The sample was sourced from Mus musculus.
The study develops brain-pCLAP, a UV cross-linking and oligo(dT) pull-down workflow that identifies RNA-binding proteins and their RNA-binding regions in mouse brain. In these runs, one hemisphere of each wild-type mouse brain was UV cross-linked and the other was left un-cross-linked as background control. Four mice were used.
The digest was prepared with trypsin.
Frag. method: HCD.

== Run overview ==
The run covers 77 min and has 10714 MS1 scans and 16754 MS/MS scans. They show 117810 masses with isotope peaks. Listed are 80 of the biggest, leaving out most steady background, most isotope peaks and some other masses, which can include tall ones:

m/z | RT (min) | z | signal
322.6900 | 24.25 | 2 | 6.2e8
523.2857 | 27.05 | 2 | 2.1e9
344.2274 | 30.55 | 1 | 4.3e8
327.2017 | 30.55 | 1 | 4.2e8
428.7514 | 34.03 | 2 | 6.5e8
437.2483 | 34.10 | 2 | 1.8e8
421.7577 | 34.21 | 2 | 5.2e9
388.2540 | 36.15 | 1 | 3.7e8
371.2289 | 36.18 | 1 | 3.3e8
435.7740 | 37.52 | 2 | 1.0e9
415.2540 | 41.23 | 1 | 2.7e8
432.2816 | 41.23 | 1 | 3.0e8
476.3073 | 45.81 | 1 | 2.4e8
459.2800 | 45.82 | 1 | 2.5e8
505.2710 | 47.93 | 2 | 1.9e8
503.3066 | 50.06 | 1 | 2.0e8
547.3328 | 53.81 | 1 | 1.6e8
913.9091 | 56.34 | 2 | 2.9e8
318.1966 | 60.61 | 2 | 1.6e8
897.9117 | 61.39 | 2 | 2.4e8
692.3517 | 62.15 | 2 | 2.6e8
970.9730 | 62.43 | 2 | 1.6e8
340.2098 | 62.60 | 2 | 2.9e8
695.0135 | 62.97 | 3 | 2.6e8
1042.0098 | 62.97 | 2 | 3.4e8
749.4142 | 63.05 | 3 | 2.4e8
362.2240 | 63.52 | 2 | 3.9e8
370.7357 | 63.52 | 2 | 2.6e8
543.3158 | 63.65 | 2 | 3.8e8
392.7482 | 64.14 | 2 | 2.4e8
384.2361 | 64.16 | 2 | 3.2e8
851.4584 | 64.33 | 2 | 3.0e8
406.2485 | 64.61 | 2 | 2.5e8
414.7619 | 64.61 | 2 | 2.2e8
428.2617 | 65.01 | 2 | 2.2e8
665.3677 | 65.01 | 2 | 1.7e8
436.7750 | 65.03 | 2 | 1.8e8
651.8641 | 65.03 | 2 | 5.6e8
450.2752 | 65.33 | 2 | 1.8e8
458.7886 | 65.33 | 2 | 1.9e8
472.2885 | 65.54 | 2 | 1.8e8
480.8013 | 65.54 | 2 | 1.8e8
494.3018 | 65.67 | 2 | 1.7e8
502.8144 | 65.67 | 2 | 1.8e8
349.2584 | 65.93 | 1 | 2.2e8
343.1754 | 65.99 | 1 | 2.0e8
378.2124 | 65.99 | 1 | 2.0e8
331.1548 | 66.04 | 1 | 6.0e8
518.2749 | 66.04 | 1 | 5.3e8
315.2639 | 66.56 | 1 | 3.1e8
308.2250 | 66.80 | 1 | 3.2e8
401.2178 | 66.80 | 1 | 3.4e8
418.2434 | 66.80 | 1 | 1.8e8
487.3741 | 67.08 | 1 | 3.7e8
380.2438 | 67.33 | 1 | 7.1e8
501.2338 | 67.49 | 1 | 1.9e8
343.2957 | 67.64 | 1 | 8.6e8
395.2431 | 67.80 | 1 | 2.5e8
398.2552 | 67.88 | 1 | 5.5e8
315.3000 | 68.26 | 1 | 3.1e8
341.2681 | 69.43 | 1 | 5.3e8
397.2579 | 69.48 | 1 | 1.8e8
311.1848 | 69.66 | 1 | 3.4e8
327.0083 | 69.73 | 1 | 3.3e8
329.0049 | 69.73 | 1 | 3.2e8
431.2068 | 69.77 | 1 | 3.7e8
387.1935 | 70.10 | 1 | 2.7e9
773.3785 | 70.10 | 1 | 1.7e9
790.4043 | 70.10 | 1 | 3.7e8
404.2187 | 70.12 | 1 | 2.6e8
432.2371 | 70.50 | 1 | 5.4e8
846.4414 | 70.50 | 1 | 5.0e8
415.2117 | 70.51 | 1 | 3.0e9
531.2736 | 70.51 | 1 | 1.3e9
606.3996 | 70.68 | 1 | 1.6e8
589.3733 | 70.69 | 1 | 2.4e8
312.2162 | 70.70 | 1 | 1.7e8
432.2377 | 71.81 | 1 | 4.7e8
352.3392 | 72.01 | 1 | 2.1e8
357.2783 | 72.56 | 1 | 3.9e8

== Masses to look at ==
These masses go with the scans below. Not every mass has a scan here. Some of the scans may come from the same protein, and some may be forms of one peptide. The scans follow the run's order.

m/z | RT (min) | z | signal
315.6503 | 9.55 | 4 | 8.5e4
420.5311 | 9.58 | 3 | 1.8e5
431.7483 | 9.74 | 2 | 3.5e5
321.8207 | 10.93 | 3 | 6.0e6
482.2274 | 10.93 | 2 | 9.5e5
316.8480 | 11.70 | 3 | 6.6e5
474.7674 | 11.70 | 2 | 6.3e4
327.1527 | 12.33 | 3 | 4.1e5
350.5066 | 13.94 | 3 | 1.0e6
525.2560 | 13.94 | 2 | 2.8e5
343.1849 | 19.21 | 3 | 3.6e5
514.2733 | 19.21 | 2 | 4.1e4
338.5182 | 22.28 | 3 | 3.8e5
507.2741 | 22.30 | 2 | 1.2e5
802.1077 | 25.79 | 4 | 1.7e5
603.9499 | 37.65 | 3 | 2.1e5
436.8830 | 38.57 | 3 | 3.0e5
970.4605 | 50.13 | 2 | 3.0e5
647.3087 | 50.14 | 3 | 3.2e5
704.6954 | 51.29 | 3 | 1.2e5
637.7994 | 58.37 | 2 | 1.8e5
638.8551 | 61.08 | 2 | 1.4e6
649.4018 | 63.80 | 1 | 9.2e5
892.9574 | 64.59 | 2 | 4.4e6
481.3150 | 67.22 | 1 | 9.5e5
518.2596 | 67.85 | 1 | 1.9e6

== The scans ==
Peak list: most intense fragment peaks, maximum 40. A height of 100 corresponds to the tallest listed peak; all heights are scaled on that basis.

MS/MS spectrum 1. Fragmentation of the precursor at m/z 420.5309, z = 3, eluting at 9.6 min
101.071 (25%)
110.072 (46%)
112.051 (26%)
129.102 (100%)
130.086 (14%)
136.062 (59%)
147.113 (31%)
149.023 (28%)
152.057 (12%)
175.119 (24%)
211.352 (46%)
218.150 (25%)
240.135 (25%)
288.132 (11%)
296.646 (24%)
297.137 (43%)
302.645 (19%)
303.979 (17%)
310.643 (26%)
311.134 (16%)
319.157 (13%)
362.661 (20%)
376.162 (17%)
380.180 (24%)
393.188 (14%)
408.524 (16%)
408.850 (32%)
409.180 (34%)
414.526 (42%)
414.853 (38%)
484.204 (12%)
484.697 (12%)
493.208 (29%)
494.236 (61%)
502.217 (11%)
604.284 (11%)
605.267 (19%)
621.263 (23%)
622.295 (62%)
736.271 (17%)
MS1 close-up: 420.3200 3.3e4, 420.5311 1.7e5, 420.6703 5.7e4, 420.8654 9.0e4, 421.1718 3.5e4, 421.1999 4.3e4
Top hit: QKEDHQTW[+31.9898]R, 90%
Identified fragments: [(101.07, "a1"), (110.07, "imm(H)"), (175.12, "y1"), (240.14, "b2-NH3"), (302.65, "y4-H2O(2+)"), (310.64, "b5-H2O(2+)"), (311.13, "b5-NH3(2+)"), (376.16, "y2-NH3"), (380.18, "y5(2+)"), (393.19, "y2"), (414.53, "p-H2O(3+)"), (414.85, "p-NH3(3+)"), (484.20, "b4-NH3"), (493.21, "y7-H2O(2+)"), (494.24, "y3"), (502.22, "y7(2+)"), (604.28, "y4-H2O"), (605.27, "y4-NH3"), (621.26, "b5-NH3"), (622.30, "y4")]

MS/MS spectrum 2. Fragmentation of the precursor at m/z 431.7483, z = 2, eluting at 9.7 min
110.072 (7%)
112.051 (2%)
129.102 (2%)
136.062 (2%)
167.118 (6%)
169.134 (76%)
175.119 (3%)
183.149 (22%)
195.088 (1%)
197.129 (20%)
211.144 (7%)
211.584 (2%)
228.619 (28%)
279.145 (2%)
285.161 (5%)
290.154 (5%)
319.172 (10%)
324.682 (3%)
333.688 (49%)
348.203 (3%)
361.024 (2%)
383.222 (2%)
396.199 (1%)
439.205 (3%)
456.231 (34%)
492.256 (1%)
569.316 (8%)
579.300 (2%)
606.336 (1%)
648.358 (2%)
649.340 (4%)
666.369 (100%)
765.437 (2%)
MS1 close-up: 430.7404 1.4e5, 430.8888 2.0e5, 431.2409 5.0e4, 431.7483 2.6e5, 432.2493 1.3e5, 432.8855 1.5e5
Top hit: PVPIHGSR, 99%
Identified fragments: [(110.07, "imm(H)"), (169.13, "a2"), (175.12, "y1"), (183.15, "internal-PI-CO"), (195.09, "internal-HG"), (197.13, "b2"), (211.14, "internal-PI"), (228.62, "y4(2+)"), (285.16, "y5(2+)"), (319.17, "y3"), (324.68, "y6-H2O(2+)"), (333.69, "y6(2+)"), (348.20, "internal-PIH"), (383.22, "y7(2+)"), (439.21, "y4-NH3"), (456.23, "y4"), (492.26, "internal-PIHGS"), (569.32, "y5"), (648.36, "y6-H2O"), (649.34, "y6-NH3"), (666.37, "y6"), (765.44, "y7")]

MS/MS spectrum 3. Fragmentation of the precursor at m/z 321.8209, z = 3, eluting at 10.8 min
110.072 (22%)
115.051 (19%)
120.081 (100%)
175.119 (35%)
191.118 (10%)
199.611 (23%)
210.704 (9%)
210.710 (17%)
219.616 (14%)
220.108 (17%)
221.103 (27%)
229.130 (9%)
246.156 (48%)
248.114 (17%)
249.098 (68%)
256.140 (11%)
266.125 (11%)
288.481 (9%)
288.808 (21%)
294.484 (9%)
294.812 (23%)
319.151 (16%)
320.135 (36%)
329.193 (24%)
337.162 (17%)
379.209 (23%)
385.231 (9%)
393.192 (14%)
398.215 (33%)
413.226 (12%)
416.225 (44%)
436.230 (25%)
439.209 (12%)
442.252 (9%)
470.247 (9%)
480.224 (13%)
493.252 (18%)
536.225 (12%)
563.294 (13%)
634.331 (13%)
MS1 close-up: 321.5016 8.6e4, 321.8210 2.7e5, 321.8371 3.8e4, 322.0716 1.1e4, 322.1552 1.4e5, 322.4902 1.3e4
Top hit: QHAFSM[+15.9949]AR, 99%
Identified fragments: [(110.07, "imm(H)"), (120.08, "imm(F)"), (175.12, "y1"), (229.13, "y2-NH3"), (246.16, "y2"), (248.11, "b2-H2O"), (249.10, "b2-NH3"), (266.13, "b2"), (319.15, "b3-H2O"), (320.14, "b3-NH3"), (329.19, "y3-CH4SO"), (337.16, "b3"), (393.19, "y3"), (416.23, "y4-CH4SO"), (480.22, "y4"), (563.29, "y5-CH4SO"), (634.33, "y6-CH4SO")]

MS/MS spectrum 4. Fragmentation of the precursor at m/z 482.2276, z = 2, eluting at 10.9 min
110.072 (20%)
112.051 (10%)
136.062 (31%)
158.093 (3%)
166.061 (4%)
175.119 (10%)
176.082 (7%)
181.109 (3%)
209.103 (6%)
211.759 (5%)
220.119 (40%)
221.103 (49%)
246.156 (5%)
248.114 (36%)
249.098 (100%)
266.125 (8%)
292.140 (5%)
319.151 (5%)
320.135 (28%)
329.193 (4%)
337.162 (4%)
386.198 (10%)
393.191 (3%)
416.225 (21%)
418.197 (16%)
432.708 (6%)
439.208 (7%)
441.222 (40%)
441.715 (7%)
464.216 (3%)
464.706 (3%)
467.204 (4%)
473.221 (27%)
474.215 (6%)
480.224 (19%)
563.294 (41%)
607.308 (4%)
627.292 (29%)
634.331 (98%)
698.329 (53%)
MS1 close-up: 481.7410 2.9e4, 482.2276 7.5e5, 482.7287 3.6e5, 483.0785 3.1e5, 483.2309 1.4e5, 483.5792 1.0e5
The same neutral mass as scan 3, in a different charge state and at about the same time. Recurring here: that scan's b2, b3, y1, y2, y3 and y4.
Top hit: QHAFSM[+15.9949]AR, 99%
Identified fragments: [(110.07, "imm(H)"), (158.09, "y1-NH3"), (175.12, "y1"), (181.11, "internal-HA-CO"), (209.10, "internal-HA"), (246.16, "y2"), (248.11, "b2-H2O"), (249.10, "b2-NH3"), (266.13, "b2"), (319.15, "b3-H2O"), (320.14, "b3-NH3"), (329.19, "y3-CH4SO"), (337.16, "b3"), (386.20, "y7-CH4SO(2+)"), (393.19, "y3"), (416.23, "y4-CH4SO"), (418.20, "y7(2+)"), (467.20, "b4-NH3"), (473.22, "p-H2O(2+)"), (480.22, "y4"), (563.29, "y5-CH4SO"), (627.29, "y5"), (634.33, "y6-CH4SO"), (698.33, "y6")]

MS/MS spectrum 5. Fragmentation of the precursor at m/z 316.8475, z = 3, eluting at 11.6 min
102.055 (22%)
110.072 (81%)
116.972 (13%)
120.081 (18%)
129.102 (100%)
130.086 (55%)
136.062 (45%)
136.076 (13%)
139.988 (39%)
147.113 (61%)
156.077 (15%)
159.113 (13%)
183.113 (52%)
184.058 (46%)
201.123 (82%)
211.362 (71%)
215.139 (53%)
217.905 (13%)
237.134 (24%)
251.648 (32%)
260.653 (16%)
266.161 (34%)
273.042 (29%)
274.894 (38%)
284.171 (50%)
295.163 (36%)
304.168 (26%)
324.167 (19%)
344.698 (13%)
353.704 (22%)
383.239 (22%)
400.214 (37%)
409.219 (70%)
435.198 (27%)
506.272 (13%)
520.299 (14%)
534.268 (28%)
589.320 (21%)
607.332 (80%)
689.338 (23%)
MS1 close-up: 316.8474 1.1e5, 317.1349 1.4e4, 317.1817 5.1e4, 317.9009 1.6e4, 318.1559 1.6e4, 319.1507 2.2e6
Top hit: LEVSHVHK, 99%
Identified fragments: [(102.06, "imm(E)"), (110.07, "imm(H)"), (129.10, "y1-H2O"), (130.09, "y1-NH3"), (147.11, "y1"), (215.14, "a2"), (237.13, "internal-HV"), (260.65, "y4(2+)"), (266.16, "y2-H2O"), (284.17, "y2"), (295.16, "y5-H2O(2+)"), (304.17, "y5(2+)"), (324.17, "internal-VSH"), (344.70, "y6-H2O(2+)"), (353.70, "y6(2+)"), (383.24, "y3"), (409.22, "y7-H2O(2+)"), (520.30, "y4"), (589.32, "y5-H2O"), (607.33, "y5")]

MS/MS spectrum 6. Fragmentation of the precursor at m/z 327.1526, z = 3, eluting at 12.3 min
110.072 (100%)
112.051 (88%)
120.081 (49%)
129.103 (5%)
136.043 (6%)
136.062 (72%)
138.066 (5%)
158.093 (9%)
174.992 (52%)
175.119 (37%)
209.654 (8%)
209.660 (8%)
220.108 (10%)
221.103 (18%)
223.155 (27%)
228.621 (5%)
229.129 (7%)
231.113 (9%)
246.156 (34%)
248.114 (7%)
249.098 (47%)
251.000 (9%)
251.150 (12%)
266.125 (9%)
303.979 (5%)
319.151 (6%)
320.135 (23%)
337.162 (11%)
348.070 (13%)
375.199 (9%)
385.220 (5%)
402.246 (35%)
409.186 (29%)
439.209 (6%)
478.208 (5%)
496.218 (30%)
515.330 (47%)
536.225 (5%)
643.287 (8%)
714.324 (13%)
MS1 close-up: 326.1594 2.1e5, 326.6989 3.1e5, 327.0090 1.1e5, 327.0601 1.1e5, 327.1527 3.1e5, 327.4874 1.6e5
Compared with scan 3, this peptide measures about 16.00 Da heavier. The peaks in common include scan 3's b2, b3, y1 and y2. Shifted by that mass: that scan's y3 to 409.19, y4 to 496.22.
Top hit: QHAFSM[+31.9898]AR, 90%
Identified fragments: [(110.07, "imm(H)"), (120.08, "imm(F)"), (158.09, "y1-NH3"), (175.12, "y1"), (229.13, "y2-NH3"), (246.16, "y2"), (248.11, "b2-H2O"), (249.10, "b2-NH3"), (266.13, "b2"), (319.15, "b3-H2O"), (320.14, "b3-NH3"), (337.16, "b3"), (409.19, "y3"), (478.21, "y4-H2O"), (496.22, "y4"), (643.29, "y5"), (714.32, "y6")]

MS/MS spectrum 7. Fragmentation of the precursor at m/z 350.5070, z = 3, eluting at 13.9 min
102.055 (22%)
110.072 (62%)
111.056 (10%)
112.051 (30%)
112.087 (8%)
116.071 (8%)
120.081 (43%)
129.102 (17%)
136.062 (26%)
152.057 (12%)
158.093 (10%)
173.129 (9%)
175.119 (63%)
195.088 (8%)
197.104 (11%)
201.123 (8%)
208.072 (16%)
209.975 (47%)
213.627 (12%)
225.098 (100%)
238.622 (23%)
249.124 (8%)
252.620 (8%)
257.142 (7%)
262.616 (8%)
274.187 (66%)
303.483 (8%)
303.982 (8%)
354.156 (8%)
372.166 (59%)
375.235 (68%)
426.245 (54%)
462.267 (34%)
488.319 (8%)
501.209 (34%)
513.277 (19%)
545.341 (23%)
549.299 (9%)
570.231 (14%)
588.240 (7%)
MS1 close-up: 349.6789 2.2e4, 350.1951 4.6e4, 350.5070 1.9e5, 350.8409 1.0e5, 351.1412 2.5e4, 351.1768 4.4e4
Top hit: SHFESSTVR, 99%
Identified fragments: [(102.06, "imm(E)"), (110.07, "imm(H)"), (112.09, "imm(R-NH3)"), (120.08, "imm(F)"), (158.09, "y1-NH3"), (173.13, "internal-TV-CO"), (175.12, "y1"), (197.10, "a2"), (201.12, "internal-TV"), (225.10, "b2"), (274.19, "y2"), (354.16, "b3-H2O"), (372.17, "b3"), (375.24, "y3"), (462.27, "y4"), (501.21, "b4"), (549.30, "y5"), (570.23, "b5-H2O"), (588.24, "b5")]

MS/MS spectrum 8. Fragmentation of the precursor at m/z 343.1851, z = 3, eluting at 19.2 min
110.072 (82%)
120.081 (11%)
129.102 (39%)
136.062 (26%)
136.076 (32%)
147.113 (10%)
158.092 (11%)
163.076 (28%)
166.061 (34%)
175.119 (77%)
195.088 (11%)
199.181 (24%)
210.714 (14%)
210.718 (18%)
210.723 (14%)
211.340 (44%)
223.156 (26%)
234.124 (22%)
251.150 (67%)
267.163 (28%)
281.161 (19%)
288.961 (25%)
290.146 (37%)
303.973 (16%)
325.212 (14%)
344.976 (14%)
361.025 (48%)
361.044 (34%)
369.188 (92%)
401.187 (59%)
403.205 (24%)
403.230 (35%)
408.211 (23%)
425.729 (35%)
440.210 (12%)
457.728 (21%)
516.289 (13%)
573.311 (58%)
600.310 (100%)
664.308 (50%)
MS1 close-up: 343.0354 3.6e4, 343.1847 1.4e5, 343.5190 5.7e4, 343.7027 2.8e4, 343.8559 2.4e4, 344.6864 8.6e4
Top hit: ILHGGM[+15.9949]IDR, 99%
Identified fragments: [(110.07, "imm(H)"), (158.09, "y1-NH3"), (175.12, "y1"), (199.18, "a2"), (290.15, "y2"), (369.19, "y7-CH4SO(2+)"), (401.19, "y7(2+)"), (403.23, "y3"), (425.73, "y8-CH4SO(2+)"), (457.73, "y8(2+)"), (600.31, "y6-CH4SO"), (664.31, "y6")]

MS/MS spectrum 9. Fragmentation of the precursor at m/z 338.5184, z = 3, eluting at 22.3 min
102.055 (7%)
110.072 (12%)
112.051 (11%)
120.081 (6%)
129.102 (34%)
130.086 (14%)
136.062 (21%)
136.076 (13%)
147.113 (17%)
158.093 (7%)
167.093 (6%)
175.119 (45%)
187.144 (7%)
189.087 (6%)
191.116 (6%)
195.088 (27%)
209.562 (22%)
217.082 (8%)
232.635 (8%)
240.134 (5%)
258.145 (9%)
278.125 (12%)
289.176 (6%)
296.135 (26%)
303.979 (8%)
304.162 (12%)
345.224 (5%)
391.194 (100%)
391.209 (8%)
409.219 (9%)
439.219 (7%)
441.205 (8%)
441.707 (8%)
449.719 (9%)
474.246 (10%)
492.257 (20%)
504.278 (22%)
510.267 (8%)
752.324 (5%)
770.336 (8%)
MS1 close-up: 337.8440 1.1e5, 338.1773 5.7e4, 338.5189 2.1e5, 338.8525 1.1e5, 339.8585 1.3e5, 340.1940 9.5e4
Top hit: GHTLTLSER, 99%
Identified fragments: [(102.06, "imm(E)"), (110.07, "imm(H)"), (158.09, "y1-NH3"), (167.09, "a2"), (175.12, "y1"), (189.09, "internal-SE-CO"), (195.09, "b2"), (217.08, "internal-SE"), (278.13, "b3-H2O"), (296.14, "b3"), (304.16, "y2"), (391.19, "y3"), (391.21, "b4-H2O"), (409.22, "b4"), (492.26, "b5-H2O"), (504.28, "y4"), (510.27, "b5")]

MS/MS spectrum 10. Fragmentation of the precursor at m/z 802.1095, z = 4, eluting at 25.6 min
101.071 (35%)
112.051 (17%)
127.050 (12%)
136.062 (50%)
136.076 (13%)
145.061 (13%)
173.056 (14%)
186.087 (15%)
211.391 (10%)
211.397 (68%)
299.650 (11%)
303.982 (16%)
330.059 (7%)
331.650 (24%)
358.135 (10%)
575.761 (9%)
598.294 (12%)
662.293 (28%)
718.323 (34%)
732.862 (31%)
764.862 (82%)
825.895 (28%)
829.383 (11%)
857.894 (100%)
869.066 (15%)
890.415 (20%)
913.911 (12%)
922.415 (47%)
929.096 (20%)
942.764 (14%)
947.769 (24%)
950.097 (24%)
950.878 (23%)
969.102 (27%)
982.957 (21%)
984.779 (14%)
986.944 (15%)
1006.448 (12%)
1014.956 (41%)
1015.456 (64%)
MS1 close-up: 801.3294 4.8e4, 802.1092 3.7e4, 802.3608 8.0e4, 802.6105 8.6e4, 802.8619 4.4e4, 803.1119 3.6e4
Top hit: GDQGPM[+15.9949]GHQGPVGQEGEP[+15.9949]GRP[+15.9949]GSP[+15.9949]GLP[+15.9949]GM[+15.9949]P[+15.9949]GR, 30%
Identified fragments: [(101.07, "imm(Q)"), (145.06, "a2"), (173.06, "b2"), (186.09, "internal-QG"), (299.65, "y6-CH4SO(2+)"), (331.65, "y6(2+)"), (358.14, "b4"), (598.29, "y6-CH4SO"), (662.29, "y6"), (732.86, "y15-CH4SO(2+)"), (764.86, "y15(2+)"), (825.90, "y17-CH4SO(2+)"), (829.38, "y16(2+)"), (857.89, "y17(2+)"), (890.42, "y18-CH4SO(2+)"), (922.42, "y18(2+)"), (950.10, "y28(3+)"), (969.10, "y29(3+)"), (982.96, "y20-CH4SO(2+)"), (1006.45, "y20-NH3(2+)"), (1014.96, "y20(2+)"), (1015.46, "y10-NH3")]

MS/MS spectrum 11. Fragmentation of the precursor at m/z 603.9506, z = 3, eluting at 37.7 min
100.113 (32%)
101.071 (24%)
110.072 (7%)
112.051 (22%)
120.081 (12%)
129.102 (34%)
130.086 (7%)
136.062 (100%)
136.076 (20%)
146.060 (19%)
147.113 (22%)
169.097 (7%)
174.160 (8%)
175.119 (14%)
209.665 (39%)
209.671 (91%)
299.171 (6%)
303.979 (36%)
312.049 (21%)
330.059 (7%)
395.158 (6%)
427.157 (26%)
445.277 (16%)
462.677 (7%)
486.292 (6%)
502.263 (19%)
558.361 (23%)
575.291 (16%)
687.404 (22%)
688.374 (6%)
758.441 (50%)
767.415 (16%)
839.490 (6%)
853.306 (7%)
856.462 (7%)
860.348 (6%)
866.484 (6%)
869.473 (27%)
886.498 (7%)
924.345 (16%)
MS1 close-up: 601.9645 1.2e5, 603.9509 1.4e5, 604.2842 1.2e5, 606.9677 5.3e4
Top hit: M[+15.9949]KEEM[+15.9949]DGAQAELNALK, 90%
Identified fragments: [(101.07, "imm(Q)"), (129.10, "y1-H2O"), (130.09, "y1-NH3"), (147.11, "y1"), (299.17, "internal-LNA"), (427.16, "b7(2+)"), (445.28, "y4"), (462.68, "b8(2+)"), (558.36, "y5"), (687.40, "y6"), (758.44, "y7"), (853.31, "b7"), (860.35, "b8-CH4SO"), (869.47, "y8-NH3"), (886.50, "y8"), (924.35, "b8")]

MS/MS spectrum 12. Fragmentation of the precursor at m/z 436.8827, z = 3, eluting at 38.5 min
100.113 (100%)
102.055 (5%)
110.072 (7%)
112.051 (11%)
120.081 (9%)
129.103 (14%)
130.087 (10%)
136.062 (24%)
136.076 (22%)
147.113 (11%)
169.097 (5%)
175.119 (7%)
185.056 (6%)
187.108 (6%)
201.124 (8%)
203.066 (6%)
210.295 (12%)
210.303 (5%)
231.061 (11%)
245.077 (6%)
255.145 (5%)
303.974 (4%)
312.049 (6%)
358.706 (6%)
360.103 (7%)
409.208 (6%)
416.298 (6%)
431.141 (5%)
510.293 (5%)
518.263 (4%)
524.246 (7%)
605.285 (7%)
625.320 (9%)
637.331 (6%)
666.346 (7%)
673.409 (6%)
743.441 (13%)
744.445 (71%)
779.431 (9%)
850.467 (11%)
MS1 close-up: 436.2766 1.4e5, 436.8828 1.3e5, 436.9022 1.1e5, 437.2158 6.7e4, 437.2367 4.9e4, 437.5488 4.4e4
Top hit: VDDEALEKFDK, 99%
Identified fragments: [(102.06, "imm(E)"), (120.08, "imm(F)"), (129.10, "y1-H2O"), (130.09, "y1-NH3"), (147.11, "y1"), (187.11, "a2"), (409.21, "y3"), (605.29, "y10(2+)"), (666.35, "y5"), (779.43, "y6"), (850.47, "y7")]

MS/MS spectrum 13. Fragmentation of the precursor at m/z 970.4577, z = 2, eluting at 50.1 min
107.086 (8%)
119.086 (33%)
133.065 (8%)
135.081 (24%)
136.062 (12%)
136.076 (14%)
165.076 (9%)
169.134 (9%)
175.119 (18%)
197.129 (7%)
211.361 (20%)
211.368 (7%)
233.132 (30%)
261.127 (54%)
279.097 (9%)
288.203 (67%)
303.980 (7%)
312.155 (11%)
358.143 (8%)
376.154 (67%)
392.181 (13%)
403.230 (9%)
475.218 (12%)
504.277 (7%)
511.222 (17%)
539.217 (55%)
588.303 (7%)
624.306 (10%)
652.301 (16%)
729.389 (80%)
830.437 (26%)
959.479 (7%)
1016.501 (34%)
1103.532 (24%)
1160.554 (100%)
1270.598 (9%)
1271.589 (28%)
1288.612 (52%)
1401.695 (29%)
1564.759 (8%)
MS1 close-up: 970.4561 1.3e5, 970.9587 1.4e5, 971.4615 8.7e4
Top hit: M[+15.9949]LDYLQGSGETPQTDIR, 99%
Identified fragments: [(136.08, "imm(Y)"), (175.12, "y1"), (197.13, "b2-CH4SO"), (233.13, "a2"), (261.13, "b2"), (279.10, "internal-DY"), (288.20, "y2"), (312.16, "b3-CH4SO"), (358.14, "b3-H2O"), (376.15, "b3"), (392.18, "internal-LDY"), (403.23, "y3"), (475.22, "b4-CH4SO"), (504.28, "y4"), (511.22, "a4"), (539.22, "b4"), (588.30, "b5-CH4SO"), (624.31, "a5"), (652.30, "b5"), (729.39, "y6"), (830.44, "y7"), (959.48, "y8"), (1016.50, "y9"), (1103.53, "y10"), (1160.55, "y11"), (1270.60, "y12-H2O"), (1271.59, "y12-NH3"), (1288.61, "y12"), (1401.70, "y13"), (1564.76, "y14")]

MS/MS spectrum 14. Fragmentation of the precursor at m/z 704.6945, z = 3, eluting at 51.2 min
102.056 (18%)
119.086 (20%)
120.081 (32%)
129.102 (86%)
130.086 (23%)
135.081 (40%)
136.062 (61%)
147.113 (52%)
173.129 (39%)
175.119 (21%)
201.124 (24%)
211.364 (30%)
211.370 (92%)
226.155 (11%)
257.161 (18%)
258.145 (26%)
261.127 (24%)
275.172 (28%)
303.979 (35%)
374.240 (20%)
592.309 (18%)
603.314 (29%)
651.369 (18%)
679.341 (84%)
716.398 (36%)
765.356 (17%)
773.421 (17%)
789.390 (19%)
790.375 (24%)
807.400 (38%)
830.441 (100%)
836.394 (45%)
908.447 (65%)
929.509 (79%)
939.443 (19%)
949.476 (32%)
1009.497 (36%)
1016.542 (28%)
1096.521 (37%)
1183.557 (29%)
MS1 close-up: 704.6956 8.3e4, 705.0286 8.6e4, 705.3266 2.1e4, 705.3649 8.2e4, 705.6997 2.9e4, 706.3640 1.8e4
Top hit: KPTEFIGGVSSTTQSW[+31.9898]VQK, 90%
Identified fragments: [(102.06, "imm(E)"), (120.08, "imm(F)"), (129.10, "y1-H2O"), (130.09, "y1-NH3"), (147.11, "y1"), (226.16, "b2"), (257.16, "y2-H2O"), (258.15, "y2-NH3"), (275.17, "y2"), (374.24, "y3"), (592.31, "y4"), (603.31, "b5"), (679.34, "y5"), (716.40, "b6"), (773.42, "b7"), (789.39, "y6-H2O"), (790.38, "y6-NH3"), (807.40, "y6"), (830.44, "b8"), (908.45, "y7"), (929.51, "b9"), (1009.50, "y8"), (1016.54, "b10"), (1096.52, "y9"), (1183.56, "y10")]

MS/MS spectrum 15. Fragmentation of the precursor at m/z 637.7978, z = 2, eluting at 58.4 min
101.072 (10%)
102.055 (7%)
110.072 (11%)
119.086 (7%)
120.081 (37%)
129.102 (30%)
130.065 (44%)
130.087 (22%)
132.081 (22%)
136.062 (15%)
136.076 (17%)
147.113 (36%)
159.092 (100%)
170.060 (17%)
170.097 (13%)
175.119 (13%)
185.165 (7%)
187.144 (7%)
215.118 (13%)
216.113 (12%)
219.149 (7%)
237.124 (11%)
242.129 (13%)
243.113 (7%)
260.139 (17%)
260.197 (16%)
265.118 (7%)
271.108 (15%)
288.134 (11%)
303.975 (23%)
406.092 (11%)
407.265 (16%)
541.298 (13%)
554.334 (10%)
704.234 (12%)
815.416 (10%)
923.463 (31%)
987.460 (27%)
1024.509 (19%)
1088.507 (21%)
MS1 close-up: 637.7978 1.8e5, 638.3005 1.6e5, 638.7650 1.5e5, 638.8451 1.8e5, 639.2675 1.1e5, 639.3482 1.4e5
Top hit: WTGDNM[+15.9949]FFIK, 99%
Identified fragments: [(120.08, "imm(F)"), (129.10, "y1-H2O"), (130.09, "y1-NH3"), (147.11, "y1"), (159.09, "imm(W)"), (260.14, "a2"), (260.20, "y2"), (288.13, "b2"), (407.27, "y3"), (554.33, "y4"), (704.23, "b6-NH3"), (815.42, "y6"), (923.46, "y8-CH4SO"), (987.46, "y8"), (1024.51, "y9-CH4SO"), (1088.51, "y9")]

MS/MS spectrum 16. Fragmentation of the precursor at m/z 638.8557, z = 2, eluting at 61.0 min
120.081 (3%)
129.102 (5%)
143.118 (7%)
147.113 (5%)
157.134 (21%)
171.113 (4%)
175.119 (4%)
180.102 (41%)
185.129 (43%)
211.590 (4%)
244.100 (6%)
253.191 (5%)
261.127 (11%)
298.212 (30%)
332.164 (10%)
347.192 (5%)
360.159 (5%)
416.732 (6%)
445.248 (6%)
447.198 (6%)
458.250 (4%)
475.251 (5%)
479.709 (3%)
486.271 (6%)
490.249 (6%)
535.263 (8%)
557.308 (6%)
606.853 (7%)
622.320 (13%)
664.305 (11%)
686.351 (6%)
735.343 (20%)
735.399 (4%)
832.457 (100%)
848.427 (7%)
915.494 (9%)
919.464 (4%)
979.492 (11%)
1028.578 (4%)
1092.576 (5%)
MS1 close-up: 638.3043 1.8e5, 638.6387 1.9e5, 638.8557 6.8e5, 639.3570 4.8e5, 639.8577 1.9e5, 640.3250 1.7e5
Top hit: IALM[+15.9949]PLFQAEK, 99%
Identified fragments: [(120.08, "imm(F)"), (129.10, "y1-H2O"), (147.11, "y1"), (157.13, "a2"), (185.13, "b2"), (261.13, "internal-LM[+15.9949]"), (298.21, "b3"), (332.16, "internal-ALM[+15.9949]"), (347.19, "y3"), (416.73, "y7(2+)"), (445.25, "b4"), (458.25, "y8-CH4SO(2+)"), (475.25, "y4"), (486.27, "internal-PLFQ"), (490.25, "y8(2+)"), (557.31, "internal-PLFQA"), (606.85, "p-CH4SO(2+)"), (622.32, "y5"), (686.35, "internal-PLFQAE"), (735.40, "y6"), (832.46, "y7"), (915.49, "y8-CH4SO"), (979.49, "y8"), (1028.58, "y9-CH4SO"), (1092.58, "y9")]

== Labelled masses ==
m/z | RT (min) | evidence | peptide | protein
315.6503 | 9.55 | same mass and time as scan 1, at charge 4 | QKEDHQTW[+31.9898]R | Slc12a5
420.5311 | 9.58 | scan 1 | QKEDHQTW[+31.9898]R | Slc12a5
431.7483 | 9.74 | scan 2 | PVPIHGSR | Cnp
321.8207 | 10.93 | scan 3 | QHAFSM[+15.9949]AR | Syn1
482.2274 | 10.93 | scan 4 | QHAFSM[+15.9949]AR | Syn1
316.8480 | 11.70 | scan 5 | LEVSHVHK | Rogdi
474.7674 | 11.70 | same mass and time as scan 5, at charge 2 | LEVSHVHK | Rogdi
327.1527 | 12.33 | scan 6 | QHAFSM[+31.9898]AR | Syn1
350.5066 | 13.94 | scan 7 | SHFESSTVR | Epb41l3
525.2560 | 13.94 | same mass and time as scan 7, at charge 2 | SHFESSTVR | Epb41l3
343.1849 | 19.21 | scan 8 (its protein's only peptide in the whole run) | ILHGGM[+15.9949]IDR | Pals2 (rests on one peptide)
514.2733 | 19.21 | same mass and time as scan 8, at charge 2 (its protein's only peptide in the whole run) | ILHGGM[+15.9949]IDR | Pals2 (rests on one peptide)
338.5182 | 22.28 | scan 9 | GHTLTLSER | Pcca
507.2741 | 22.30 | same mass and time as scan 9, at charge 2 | GHTLTLSER | Pcca
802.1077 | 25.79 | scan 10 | GDQGPM[+15.9949]GHQGPVGQEGEP[+15.9949]GRP[+15.9949]GSP[+15.9949]GLP[+15.9949]GM[+15.9949]P[+15.9949]GR (only a guess) | Col4a2, if the peptide is right
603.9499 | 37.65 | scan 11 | M[+15.9949]KEEM[+15.9949]DGAQAELNALK | Tsg101
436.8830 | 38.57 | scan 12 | VDDEALEKFDK | LGB of Bos taurus, a contaminant
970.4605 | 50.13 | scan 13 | M[+15.9949]LDYLQGSGETPQTDIR | Ganab
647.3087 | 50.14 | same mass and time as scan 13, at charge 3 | M[+15.9949]LDYLQGSGETPQTDIR | Ganab
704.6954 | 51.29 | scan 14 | KPTEFIGGVSSTTQSW[+31.9898]VQK | Epb41l3
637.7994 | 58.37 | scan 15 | WTGDNM[+15.9949]FFIK | Oxr1
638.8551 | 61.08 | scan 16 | IALM[+15.9949]PLFQAEK | Ndufa13
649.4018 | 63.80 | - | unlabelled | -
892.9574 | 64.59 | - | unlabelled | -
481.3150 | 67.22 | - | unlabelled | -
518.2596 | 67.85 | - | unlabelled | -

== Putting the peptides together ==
- Scans 7 and 14: 2 peptides of Band 4.1-like protein 3 (Epb41l3, Q9WV92). These scans cover residues 646-664 and 786-794 of its 929 residues.